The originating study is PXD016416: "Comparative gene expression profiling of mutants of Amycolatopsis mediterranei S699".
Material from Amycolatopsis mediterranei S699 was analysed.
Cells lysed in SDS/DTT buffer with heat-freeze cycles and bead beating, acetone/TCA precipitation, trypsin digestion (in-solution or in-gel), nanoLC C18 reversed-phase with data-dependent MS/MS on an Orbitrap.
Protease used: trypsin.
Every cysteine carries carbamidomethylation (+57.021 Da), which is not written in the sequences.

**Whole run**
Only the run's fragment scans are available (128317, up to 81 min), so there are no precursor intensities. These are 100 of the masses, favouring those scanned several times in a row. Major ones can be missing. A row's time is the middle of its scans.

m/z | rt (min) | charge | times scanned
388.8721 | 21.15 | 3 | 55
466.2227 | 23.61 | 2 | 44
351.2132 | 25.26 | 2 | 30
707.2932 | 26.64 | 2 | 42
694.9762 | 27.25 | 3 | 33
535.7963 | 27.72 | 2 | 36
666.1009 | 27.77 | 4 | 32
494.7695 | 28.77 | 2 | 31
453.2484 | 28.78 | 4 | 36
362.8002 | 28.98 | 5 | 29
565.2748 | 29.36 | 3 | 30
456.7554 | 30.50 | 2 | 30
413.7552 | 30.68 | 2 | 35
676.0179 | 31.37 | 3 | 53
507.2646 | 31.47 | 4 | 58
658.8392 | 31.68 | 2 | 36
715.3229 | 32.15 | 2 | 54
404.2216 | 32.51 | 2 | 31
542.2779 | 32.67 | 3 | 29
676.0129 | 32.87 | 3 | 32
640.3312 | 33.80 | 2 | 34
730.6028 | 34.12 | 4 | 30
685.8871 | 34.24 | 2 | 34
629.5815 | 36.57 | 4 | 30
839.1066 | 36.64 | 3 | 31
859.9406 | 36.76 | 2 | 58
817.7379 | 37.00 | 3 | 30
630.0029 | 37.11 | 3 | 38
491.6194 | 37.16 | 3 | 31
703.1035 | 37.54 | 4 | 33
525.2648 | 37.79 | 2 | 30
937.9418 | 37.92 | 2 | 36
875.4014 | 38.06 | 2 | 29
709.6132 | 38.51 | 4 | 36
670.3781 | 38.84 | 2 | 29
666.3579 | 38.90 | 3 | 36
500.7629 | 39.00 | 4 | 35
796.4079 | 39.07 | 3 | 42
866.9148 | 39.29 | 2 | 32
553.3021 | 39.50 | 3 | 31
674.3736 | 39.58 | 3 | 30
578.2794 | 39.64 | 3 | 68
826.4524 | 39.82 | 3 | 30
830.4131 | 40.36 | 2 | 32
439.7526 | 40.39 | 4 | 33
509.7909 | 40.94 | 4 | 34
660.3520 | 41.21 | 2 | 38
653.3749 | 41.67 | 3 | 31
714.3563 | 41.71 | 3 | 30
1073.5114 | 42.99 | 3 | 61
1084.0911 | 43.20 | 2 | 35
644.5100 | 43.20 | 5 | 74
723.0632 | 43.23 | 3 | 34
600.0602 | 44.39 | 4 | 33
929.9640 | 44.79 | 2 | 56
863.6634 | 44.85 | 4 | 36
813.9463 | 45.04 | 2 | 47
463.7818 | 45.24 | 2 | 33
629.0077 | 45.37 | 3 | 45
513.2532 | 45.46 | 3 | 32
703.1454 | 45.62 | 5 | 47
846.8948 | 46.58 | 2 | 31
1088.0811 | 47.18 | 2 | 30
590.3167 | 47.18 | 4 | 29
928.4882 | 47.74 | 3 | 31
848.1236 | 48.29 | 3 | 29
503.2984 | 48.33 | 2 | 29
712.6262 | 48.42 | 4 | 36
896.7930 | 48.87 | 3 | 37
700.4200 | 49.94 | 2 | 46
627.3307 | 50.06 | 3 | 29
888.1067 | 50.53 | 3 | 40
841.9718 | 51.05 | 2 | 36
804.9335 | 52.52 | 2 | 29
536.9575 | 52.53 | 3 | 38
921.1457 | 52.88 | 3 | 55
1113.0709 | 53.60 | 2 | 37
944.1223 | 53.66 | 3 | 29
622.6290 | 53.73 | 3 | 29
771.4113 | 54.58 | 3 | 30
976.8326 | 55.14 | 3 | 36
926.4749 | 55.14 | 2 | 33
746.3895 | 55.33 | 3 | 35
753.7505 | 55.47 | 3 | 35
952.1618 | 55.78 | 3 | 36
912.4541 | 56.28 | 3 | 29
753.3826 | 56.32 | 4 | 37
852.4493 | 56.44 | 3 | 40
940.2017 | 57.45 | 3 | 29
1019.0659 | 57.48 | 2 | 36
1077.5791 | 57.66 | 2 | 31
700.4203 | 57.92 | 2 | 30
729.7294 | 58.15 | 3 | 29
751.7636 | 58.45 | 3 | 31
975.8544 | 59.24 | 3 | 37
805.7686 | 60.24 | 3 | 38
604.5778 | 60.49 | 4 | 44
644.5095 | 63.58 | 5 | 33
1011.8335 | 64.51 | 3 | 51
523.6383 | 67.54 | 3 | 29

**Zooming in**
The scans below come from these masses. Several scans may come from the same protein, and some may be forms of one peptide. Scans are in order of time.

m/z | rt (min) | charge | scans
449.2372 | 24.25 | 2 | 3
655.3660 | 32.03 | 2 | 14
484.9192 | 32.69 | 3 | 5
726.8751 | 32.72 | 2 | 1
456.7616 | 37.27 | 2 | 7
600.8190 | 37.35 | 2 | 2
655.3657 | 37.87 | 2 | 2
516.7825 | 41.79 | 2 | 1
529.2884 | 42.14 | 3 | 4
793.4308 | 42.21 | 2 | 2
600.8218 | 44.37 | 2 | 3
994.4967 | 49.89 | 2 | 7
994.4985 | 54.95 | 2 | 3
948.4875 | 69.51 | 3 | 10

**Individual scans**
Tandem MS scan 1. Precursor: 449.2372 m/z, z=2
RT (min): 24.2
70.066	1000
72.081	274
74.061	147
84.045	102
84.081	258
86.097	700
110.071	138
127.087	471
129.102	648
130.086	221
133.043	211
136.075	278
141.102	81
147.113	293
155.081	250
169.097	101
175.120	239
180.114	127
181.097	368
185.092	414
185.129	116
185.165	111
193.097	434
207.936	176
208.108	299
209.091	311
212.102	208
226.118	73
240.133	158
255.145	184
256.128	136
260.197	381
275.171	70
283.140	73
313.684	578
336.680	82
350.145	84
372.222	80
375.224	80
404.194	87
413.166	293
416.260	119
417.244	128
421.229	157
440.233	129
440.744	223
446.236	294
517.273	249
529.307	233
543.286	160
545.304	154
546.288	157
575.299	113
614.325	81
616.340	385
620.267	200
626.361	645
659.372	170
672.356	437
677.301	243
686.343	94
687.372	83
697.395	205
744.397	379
Fragment ions:
70.066,immonium P
84.045,immonium E-H2O
84.081,immonium K-NH3
86.097,immonium L/I
129.102,y1-H2O
130.086,y1-NH3
147.113,y1
208.108,b2-H2O
209.091,b2-NH3
226.118,b2
260.197,y2
336.680,y6^2
375.224,y3
413.166,internal PAED
440.233,parent-H2O^2
575.299,y5
620.267,b6-H2O
672.356,y6
Putative peptide: QPPAEDLK
How sure: 0.99

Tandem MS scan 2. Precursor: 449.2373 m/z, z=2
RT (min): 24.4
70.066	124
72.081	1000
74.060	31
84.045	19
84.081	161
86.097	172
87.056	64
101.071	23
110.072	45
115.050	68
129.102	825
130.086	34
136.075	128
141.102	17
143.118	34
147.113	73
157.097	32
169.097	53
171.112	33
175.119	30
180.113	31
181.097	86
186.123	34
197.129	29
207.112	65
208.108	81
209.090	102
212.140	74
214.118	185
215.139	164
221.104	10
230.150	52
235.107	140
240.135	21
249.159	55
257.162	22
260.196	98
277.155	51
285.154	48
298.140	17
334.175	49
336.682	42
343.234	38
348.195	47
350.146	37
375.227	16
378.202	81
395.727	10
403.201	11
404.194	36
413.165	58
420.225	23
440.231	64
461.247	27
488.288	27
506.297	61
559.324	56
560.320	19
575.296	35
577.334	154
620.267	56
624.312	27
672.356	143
Same precursor as scan 1 and at about the same time. The peaks in common include that scan's y1, y2, y3, y6 and y6^2.
Fragment ions:
70.066,immonium P
84.045,immonium E-H2O
84.081,immonium K-NH3
86.097,immonium L/I
101.071,a1
129.102,y1-H2O
130.086,y1-NH3
147.113,y1
208.108,b2-H2O
209.090,b2-NH3
260.196,y2
336.682,y6^2
375.227,y3
440.231,parent-H2O^2
620.267,b6-H2O
672.356,y6
Putative peptide: QPPAEDLK
How sure: 0.99

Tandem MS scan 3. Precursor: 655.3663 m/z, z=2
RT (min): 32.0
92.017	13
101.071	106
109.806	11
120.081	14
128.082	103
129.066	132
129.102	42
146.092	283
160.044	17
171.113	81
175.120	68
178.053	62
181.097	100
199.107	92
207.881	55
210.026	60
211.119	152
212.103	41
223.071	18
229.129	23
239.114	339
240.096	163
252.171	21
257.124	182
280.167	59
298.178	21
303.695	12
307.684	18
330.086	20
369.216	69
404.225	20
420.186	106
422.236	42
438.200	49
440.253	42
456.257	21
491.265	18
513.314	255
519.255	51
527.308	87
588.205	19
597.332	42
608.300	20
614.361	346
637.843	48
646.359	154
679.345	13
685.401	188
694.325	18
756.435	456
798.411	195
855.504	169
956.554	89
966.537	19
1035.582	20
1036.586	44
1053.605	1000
Fragment ions:
101.071,a1
171.113,internal VA
175.120,y1
181.097,internal PT-H2O
199.107,internal PT
229.129,a2
239.114,b2-H2O
240.096,b2-NH3
257.124,b2
280.167,internal PTV-H2O
298.178,internal PTV
307.684,y6^2
369.216,internal PTVA
404.225,y4
438.200,b4-NH3
440.253,internal PTVAA
527.308,y11^2
597.332,y6-NH3
608.300,b6-NH3
614.361,y6
646.359,parent-H2O^2
679.345,b7-NH3
685.401,y7
756.435,y8
855.504,y9
956.554,y10
1036.586,y11-NH3
1053.605,y11
Putative peptide: QQPTVAAPIASAR
How sure: 0.99

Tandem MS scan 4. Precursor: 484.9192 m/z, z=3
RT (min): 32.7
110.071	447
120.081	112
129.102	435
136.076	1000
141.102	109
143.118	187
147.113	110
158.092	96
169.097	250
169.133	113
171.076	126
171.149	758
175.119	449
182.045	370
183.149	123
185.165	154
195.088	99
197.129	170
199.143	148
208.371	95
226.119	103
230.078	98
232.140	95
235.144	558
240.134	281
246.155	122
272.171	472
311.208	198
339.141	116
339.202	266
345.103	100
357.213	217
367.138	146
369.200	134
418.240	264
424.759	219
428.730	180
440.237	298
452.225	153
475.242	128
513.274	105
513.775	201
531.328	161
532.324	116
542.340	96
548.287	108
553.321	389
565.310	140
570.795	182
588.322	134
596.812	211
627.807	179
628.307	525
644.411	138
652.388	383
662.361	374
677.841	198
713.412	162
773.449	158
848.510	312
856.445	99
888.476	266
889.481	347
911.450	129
Fragment ions:
110.071,immonium H
158.092,y1-NH3
171.149,a2
175.119,y1
199.143,b2
230.078,internal DGG
246.155,y2
357.213,internal LTAA
367.138,internal DGGH
418.240,y4
513.274,y9^2
531.328,y5
627.807,y12^2
644.411,y6
773.449,y7
888.476,y8
Putative peptide: VVDGGHDELLTAAR
How sure: 0.99

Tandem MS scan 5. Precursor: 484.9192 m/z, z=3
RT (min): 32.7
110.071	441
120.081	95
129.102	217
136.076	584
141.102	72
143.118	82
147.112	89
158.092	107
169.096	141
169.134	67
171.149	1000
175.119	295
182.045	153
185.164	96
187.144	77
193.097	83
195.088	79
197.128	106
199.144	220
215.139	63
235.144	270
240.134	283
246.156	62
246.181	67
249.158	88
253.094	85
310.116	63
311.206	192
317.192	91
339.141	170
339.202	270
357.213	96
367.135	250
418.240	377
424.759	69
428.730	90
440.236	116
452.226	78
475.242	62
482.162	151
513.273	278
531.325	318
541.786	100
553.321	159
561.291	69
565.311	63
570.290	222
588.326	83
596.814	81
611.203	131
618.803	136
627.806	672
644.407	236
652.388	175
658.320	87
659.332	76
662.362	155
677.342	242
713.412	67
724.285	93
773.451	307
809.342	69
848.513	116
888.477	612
The same precursor as scan 4 and at about the same time. Recurring here: scan 4's y2, y4, y5, y6, y7, y8, y9^2 and y12^2.
Fragment ions:
110.071,immonium H
158.092,y1-NH3
171.149,a2
175.119,y1
187.144,internal LT-CO
195.088,internal GH
197.128,internal LT-H2O
199.144,b2
215.139,internal LT
246.156,y2
253.094,internal HD
310.116,internal GHD
317.192,y3
357.213,internal LTAA
367.135,internal DGGH
418.240,y4
513.273,y9^2
531.325,y5
541.786,y10^2
561.291,y11-H2O^2
570.290,y11^2
618.803,y12-H2O^2
627.806,y12^2
644.407,y6
677.342,y13^2
773.451,y7
809.342,b8
888.477,y8
Putative peptide: VVDGGHDELLTAAR
How sure: 0.99

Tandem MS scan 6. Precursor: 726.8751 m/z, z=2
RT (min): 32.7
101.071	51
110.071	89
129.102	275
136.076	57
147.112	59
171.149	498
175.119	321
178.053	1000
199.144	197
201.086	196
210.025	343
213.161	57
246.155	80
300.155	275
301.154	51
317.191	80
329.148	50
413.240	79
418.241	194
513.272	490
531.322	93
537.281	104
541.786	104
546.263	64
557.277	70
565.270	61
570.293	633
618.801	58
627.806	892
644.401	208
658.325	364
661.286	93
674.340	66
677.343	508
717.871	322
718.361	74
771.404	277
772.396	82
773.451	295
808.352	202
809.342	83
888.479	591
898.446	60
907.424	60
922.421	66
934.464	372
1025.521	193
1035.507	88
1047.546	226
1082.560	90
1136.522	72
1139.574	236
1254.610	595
The same neutral mass as scan 4, at another charge and at about the same time. The peaks in common include that scan's y2, y4, y5, y6, y7, y8, y9^2 and y12^2.
Fragment ions:
110.071,immonium H
171.149,a2
175.119,y1
199.144,b2
246.155,y2
317.191,y3
418.241,y4
513.272,y9^2
531.322,y5
541.786,y10^2
565.270,b6
570.293,y11^2
618.801,y12-H2O^2
627.806,y12^2
644.401,y6
677.343,y13^2
717.871,parent-H2O^2
718.361,parent-NH3^2
773.451,y7
809.342,b8
888.479,y8
922.421,b9
1025.521,y9
1035.507,b10
1082.560,y10
1139.574,y11
1254.610,y12
Putative peptide: VVDGGHDELLTAAR
How sure: 0.99
Probable co-eluting peptide: LGM[+15.9949]TQVFDEQNR, charge 2, m/z 727.34; its peaks: y4 546.263, y5 661.286, y6 808.352, y7 907.424

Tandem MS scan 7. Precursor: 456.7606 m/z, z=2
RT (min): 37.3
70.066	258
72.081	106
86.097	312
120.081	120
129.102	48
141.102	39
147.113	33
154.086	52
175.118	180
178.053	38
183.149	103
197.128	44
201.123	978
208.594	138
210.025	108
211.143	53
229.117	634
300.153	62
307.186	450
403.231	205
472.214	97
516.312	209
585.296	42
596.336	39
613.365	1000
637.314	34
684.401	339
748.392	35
Fragment ions:
70.066,immonium P
72.081,immonium V
86.097,immonium L/I
175.118,y1
183.149,internal PL-CO
201.123,a2
211.143,internal PL
229.117,b2
300.153,b3
307.186,y5^2
403.231,y3
516.312,y4
596.336,y5-NH3
613.365,y5
684.401,y6
Putative peptide: DLAPLVER
How sure: 0.99

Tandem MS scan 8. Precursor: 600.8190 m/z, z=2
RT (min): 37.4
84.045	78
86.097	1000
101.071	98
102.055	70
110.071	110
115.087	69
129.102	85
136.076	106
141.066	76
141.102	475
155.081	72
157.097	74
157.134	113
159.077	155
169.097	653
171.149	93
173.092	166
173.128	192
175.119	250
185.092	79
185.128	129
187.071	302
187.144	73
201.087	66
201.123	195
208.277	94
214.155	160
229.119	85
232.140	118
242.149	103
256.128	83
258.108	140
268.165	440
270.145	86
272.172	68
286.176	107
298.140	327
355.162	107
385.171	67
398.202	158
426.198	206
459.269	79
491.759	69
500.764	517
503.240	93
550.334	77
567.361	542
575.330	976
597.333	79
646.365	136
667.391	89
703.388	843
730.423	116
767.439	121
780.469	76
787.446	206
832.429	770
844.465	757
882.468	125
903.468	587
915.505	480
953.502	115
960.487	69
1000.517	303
Fragment ions:
84.045,immonium E-H2O
86.097,immonium L/I
102.055,immonium E
129.102,internal VG-CO
141.102,internal PA-CO
157.097,internal VG
159.077,internal EG-CO
169.097,internal PA
173.128,a2
175.119,y1
185.092,internal SP
187.071,internal EG
201.087,internal AE
201.123,b2
232.140,y2
256.128,internal SPA
258.108,internal AEG
298.140,internal PAE
355.162,internal PAEG
385.171,internal SPAE
426.198,internal PAEGA
491.759,y10-H2O^2
500.764,y10^2
575.330,y5
646.365,y6
703.388,y7
832.429,y8
903.468,y9
1000.517,y10
Putative peptide: ISPAEGAPFVGR
How sure: 0.90
Probable co-eluting peptide: ATLAGGYPPVVR, charge 2, m/z 600.84; its peaks: b2 173.092, b3 286.176, y5 567.361, y6 730.423, y7 787.446, y8 844.465, y9 915.505

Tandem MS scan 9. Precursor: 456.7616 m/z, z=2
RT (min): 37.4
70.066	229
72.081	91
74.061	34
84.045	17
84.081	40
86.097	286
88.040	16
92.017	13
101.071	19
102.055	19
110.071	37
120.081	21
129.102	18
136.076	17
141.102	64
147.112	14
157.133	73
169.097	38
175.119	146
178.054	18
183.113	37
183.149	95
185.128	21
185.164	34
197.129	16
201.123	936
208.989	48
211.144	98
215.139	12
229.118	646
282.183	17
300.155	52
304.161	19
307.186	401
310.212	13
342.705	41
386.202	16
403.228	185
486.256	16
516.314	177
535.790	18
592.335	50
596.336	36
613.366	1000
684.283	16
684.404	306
The same precursor as scan 7 and at about the same time. The peaks in common include scan 7's b2, b3, y1, y3, y4, y5, y5^2 and y6.
Fragment ions:
70.066,immonium P
72.081,immonium V
84.045,immonium E-H2O
86.097,immonium L/I
88.040,a1
102.055,immonium E
141.102,internal AP-CO
157.133,internal LA-CO
169.097,internal AP
175.119,y1
183.149,internal PL-CO
185.128,internal LA
201.123,a2
211.144,internal PL
229.118,b2
282.183,internal LAP
300.155,b3
304.161,y2
307.186,y5^2
310.212,internal PLV
342.705,y6^2
386.202,y3-NH3
403.228,y3
516.314,y4
596.336,y5-NH3
613.366,y5
684.404,y6
Putative peptide: DLAPLVER
How sure: 0.99

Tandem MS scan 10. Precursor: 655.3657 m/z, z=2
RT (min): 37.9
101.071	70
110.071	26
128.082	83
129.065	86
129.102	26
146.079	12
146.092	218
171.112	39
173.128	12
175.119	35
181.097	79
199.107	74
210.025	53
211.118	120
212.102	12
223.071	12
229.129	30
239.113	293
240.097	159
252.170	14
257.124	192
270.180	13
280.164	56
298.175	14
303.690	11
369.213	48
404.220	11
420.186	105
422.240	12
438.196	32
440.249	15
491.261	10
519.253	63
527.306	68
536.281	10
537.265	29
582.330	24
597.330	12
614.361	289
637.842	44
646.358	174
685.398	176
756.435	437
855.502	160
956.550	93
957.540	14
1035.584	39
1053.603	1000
The same precursor as scan 3, but 6 min later. The peaks in common include scan 3's y4, y6, y7, y8, y9, y10, y11 and y11^2.
Fragment ions:
101.071,a1
171.112,internal VA
175.119,y1
181.097,internal PT-H2O
199.107,internal PT
229.129,a2
239.113,b2-H2O
240.097,b2-NH3
257.124,b2
280.164,internal PTV-H2O
298.175,internal PTV
369.213,internal PTVA
404.220,y4
438.196,b4-NH3
440.249,internal PTVAA
527.306,y11^2
536.281,b5-H2O
537.265,b5-NH3
582.330,y12-H2O^2
597.330,y6-NH3
614.361,y6
646.358,parent-H2O^2
685.398,y7
756.435,y8
855.502,y9
956.550,y10
1035.584,y11-H2O
1053.603,y11
Putative peptide: QQPTVAAPIASAR
How sure: 0.99

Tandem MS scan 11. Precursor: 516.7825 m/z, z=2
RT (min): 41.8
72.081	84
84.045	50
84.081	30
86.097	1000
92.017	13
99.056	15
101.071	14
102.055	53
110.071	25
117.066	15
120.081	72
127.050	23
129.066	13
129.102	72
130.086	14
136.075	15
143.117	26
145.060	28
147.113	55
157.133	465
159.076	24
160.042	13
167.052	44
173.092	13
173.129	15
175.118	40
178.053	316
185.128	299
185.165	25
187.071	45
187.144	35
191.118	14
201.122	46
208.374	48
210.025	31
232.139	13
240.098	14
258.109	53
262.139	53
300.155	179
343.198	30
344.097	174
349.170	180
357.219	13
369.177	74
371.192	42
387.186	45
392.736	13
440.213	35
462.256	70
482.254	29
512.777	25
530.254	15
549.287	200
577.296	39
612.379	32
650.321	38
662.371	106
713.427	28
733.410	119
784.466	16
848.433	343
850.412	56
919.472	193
Fragment ions:
84.081,immonium K-NH3
86.097,immonium L/I
129.102,y1-H2O
130.086,y1-NH3
147.113,y1
157.133,a2
159.076,internal AD-CO
173.129,internal LS-CO
185.128,b2
187.071,internal AD
201.122,internal LS
258.109,internal ADA
262.139,y2
300.155,b3
343.198,a4
349.170,y3
371.192,b4
387.186,internal DALS
462.256,y4
549.287,y5
662.371,y6
733.410,y7
848.433,y8
919.472,y9
Putative peptide: LADALSISDK
How sure: 0.99

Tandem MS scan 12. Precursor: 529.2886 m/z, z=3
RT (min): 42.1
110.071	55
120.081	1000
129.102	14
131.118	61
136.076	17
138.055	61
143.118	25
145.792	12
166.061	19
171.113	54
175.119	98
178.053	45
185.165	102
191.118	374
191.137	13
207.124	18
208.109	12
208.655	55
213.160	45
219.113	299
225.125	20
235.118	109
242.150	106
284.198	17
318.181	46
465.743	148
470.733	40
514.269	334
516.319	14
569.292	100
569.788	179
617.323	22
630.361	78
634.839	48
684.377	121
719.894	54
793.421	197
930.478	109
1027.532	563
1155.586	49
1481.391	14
Fragment ions:
110.071,immonium H
120.081,immonium F
136.076,immonium Y
143.118,internal AV-CO
171.113,internal AV
175.119,y1
185.165,internal VL-CO
191.118,a2
207.124,internal PH-CO
213.160,internal VL
219.113,b2
235.118,internal PH
242.150,internal LQ
284.198,internal AVL
318.181,b3
465.743,y7^2
514.269,y8^2
516.319,y4
569.292,y9-H2O^2
569.788,y9-NH3^2
630.361,y5
634.839,y10^2
684.377,y11^2
719.894,y12^2
930.478,y7
1027.532,y8
1155.586,y9
Putative peptide: FAVLQPHYNLVER
How sure: 0.99

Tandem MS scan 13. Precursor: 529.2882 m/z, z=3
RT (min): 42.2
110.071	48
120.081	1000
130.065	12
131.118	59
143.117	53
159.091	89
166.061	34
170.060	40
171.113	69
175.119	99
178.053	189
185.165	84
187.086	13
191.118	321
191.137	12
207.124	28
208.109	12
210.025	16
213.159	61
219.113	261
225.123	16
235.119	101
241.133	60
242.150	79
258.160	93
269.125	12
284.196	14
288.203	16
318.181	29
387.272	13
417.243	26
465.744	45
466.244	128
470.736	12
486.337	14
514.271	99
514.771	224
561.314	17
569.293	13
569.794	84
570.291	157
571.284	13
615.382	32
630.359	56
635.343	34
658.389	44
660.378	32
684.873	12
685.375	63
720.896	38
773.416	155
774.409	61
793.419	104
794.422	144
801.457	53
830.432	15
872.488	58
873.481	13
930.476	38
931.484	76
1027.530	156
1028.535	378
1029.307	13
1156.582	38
The same precursor as scan 12 and at about the same time. The peaks in common include that scan's b2, b3, y1, y5, y7, y7^2, y8 and y8^2.
Fragment ions:
110.071,immonium H
120.081,immonium F
143.117,internal AV-CO
171.113,internal AV
175.119,y1
185.165,internal VL-CO
191.118,a2
207.124,internal PH-CO
213.159,internal VL
219.113,b2
235.119,internal PH
242.150,internal LQ
284.196,internal AVL
318.181,b3
465.744,y7^2
514.271,y8^2
569.293,y9-H2O^2
569.794,y9-NH3^2
630.359,y5
793.419,y6
930.476,y7
1027.530,y8
Putative peptide: FAVLQPHYNLVER
How sure: 0.99

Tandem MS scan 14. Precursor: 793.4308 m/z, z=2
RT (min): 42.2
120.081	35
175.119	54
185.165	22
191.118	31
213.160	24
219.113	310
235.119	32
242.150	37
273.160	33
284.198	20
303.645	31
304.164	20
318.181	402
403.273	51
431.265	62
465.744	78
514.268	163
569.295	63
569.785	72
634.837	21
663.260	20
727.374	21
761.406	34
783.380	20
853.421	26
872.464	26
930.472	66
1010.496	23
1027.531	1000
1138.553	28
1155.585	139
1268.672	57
Same neutral mass as scan 12, in a different charge state and at about the same time. The peaks in common include that scan's b3, y1, y7, y7^2, y8, y8^2, y9 and y10^2.
Fragment ions:
120.081,immonium F
175.119,y1
185.165,internal VL-CO
191.118,a2
213.160,internal VL
219.113,b2
235.119,internal PH
242.150,internal LQ
284.198,internal AVL
304.164,y2
318.181,b3
403.273,a4
431.265,b4
465.744,y7^2
514.268,y8^2
569.295,y9-H2O^2
569.785,y9-NH3^2
634.837,y10^2
930.472,y7
1010.496,y8-NH3
1027.531,y8
1138.553,y9-NH3
1155.585,y9
1268.672,y10
Putative peptide: FAVLQPHYNLVER
How sure: 0.99

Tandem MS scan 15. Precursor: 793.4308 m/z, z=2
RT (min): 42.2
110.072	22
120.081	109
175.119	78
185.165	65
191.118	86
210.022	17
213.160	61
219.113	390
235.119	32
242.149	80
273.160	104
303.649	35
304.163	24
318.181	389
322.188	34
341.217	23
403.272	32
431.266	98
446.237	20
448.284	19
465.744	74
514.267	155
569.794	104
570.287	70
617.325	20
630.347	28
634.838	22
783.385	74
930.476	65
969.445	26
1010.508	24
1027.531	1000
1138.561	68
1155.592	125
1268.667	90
Same precursor as scan 14 and at about the same time. Recurring here: that scan's y2, y7, y7^2, y8, y8^2, y9, y10 and y10^2.
Fragment ions:
110.072,immonium H
120.081,immonium F
175.119,y1
185.165,internal VL-CO
191.118,a2
213.160,internal VL
219.113,b2
235.119,internal PH
242.149,internal LQ
304.163,y2
318.181,b3
341.217,internal VLQ
403.272,a4
431.266,b4
465.744,y7^2
514.267,y8^2
569.794,y9-NH3^2
630.347,y5
634.838,y10^2
930.476,y7
1010.508,y8-NH3
1027.531,y8
1138.561,y9-NH3
1155.592,y9
1268.667,y10
Putative peptide: FAVLQPHYNLVER
How sure: 0.99

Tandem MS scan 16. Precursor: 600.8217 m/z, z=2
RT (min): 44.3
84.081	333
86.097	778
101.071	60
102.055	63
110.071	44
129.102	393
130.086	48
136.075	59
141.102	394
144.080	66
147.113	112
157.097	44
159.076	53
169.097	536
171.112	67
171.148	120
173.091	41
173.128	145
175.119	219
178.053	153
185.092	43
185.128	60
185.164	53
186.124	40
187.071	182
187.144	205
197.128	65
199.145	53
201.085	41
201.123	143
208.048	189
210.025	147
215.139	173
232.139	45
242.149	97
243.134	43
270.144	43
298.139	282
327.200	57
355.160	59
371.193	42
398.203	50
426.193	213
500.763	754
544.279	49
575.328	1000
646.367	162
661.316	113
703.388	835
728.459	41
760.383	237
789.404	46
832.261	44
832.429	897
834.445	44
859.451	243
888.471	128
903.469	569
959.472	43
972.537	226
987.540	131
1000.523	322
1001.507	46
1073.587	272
The same precursor as scan 8, but 7 min later. The peaks in common include scan 8's y2, y5, y6, y7, y8, y9, y10 and y10^2.
Fragment ions:
86.097,immonium L/I
102.055,immonium E
129.102,internal VG-CO
141.102,internal PA-CO
157.097,internal VG
159.076,internal EG-CO
169.097,internal PA
173.091,internal AE-CO
173.128,a2
175.119,y1
185.092,internal SP
187.071,internal EG
201.085,internal AE
201.123,b2
232.139,y2
298.139,internal PAE
355.160,internal PAEG
500.763,y10^2
544.279,y11^2
575.328,y5
646.367,y6
703.388,y7
832.429,y8
903.469,y9
1000.523,y10
Putative peptide: ISPAEGAPFVGR
How sure: 0.99

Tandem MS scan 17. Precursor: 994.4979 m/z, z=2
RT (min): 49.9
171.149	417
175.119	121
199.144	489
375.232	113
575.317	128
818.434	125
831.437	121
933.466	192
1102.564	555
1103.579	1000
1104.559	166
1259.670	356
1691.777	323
Fragment ions:
171.149,a2
175.119,y1
199.144,b2
375.232,y3
575.317,y5
1102.564,y10
Putative peptide: VVVDSDDGVGLDEIAEISR
How sure: 0.90

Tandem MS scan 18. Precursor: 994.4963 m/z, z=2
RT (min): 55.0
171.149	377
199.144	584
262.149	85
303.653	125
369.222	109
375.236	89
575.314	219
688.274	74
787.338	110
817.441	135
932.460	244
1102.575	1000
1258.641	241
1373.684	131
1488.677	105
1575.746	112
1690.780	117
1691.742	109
The same precursor as scan 17, but 5 min later. Shared peaks include scan 17's b2, y3, y5 and y10.
Fragment ions:
171.149,a2
199.144,b2
262.149,y2
375.236,y3
575.314,y5
787.338,b8
817.441,y7
932.460,y8
1102.575,y10
1258.641,y12
1373.684,y13
1575.746,y15
1690.780,y16
Putative peptide: VVVDSDDGVGLDEIAEISR
How sure: 0.99

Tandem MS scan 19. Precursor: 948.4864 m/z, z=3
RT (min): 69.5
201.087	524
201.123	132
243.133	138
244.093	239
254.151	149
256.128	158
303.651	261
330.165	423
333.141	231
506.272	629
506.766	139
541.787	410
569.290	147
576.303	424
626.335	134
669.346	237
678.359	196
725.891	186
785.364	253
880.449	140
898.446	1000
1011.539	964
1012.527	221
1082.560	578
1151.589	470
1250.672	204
Fragment ions:
201.087,y2-H2O
201.123,internal SL
243.133,internal LE
244.093,internal NE
330.165,internal LTD
333.141,y3
569.290,b5
785.364,b7
880.449,b8-H2O
898.446,b8
1011.539,b9
1082.560,b10
1151.589,b11-H2O
1250.672,b12-H2O
Putative peptide: TPEQLTDLIASVSLELTDAEVTALNEA
How sure: 0.60

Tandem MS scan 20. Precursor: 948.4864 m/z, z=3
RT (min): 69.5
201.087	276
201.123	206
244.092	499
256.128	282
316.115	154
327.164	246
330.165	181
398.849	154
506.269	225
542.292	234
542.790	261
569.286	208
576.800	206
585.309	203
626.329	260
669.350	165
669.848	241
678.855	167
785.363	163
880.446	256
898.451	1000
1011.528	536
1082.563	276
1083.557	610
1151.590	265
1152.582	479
Fragment ions:
201.087,y2-H2O
201.123,internal SL
244.092,internal NE
316.115,y3-NH3
330.165,internal LTD
569.286,b5
785.363,b7
880.446,b8-H2O
898.451,b8
1011.528,b9
1082.563,b10
1151.590,b11-H2O
1152.582,b11-NH3
Putative peptide: TPEQLTDLIASVSLELTDAEVTALNEA
How sure: 0.60

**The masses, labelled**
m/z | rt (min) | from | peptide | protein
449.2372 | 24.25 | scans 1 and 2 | QPPAEDLK | rimP
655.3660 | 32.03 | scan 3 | QQPTVAAPIASAR | Aldo/keto reductase (A0A9R0P7Y6)
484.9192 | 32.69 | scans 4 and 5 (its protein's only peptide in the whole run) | VVDGGHDELLTAAR | Enoyl-CoA hydratase (A0A9R0NR13) (rests on one peptide)
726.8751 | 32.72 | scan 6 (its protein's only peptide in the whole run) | VVDGGHDELLTAAR | Enoyl-CoA hydratase (A0A9R0NR13) (rests on one peptide)
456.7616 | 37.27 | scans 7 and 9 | DLAPLVER | Aldo/keto reductase (A0A9R0P7Y6)
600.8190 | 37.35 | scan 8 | ISPAEGAPFVGR | rimP
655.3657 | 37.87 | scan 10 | QQPTVAAPIASAR | Aldo/keto reductase (A0A9R0P7Y6)
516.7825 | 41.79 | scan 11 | LADALSISDK | Aldo/keto reductase (A0A9R0P7Y6)
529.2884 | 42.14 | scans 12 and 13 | FAVLQPHYNLVER | Aldo/keto reductase (A0A9R0P7Y6)
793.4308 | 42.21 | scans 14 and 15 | FAVLQPHYNLVER | Aldo/keto reductase (A0A9R0P7Y6)
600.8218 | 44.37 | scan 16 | ISPAEGAPFVGR | rimP
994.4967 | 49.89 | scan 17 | VVVDSDDGVGLDEIAEISR | rimP
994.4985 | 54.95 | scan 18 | VVVDSDDGVGLDEIAEISR | rimP
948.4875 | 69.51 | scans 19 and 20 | TPEQLTDLIASVSLELTDAEVTALNEA (uncertain) | Aldo/keto reductase (A0A9R0P7Y6), if the peptide is right

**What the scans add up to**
- Scans 1, 2, 8, 16, 17 and 18: 3 peptides of Ribosome maturation factor RimP (rimP, A0A9R0P2F4). These scans cover residues 28-46, 92-103 and 139-146 of its 168 residues.
- Scans 3, 7, 9, 10, 11, 12, 13, 14 and 15: 4 peptides of Aldo/keto reductase (RAM_46730, A0A9R0P7Y6). These scans cover residues 153-162, 168-180, 185-192 and 263-275 of its 302 residues. Scans 19 and 20 may belong here too.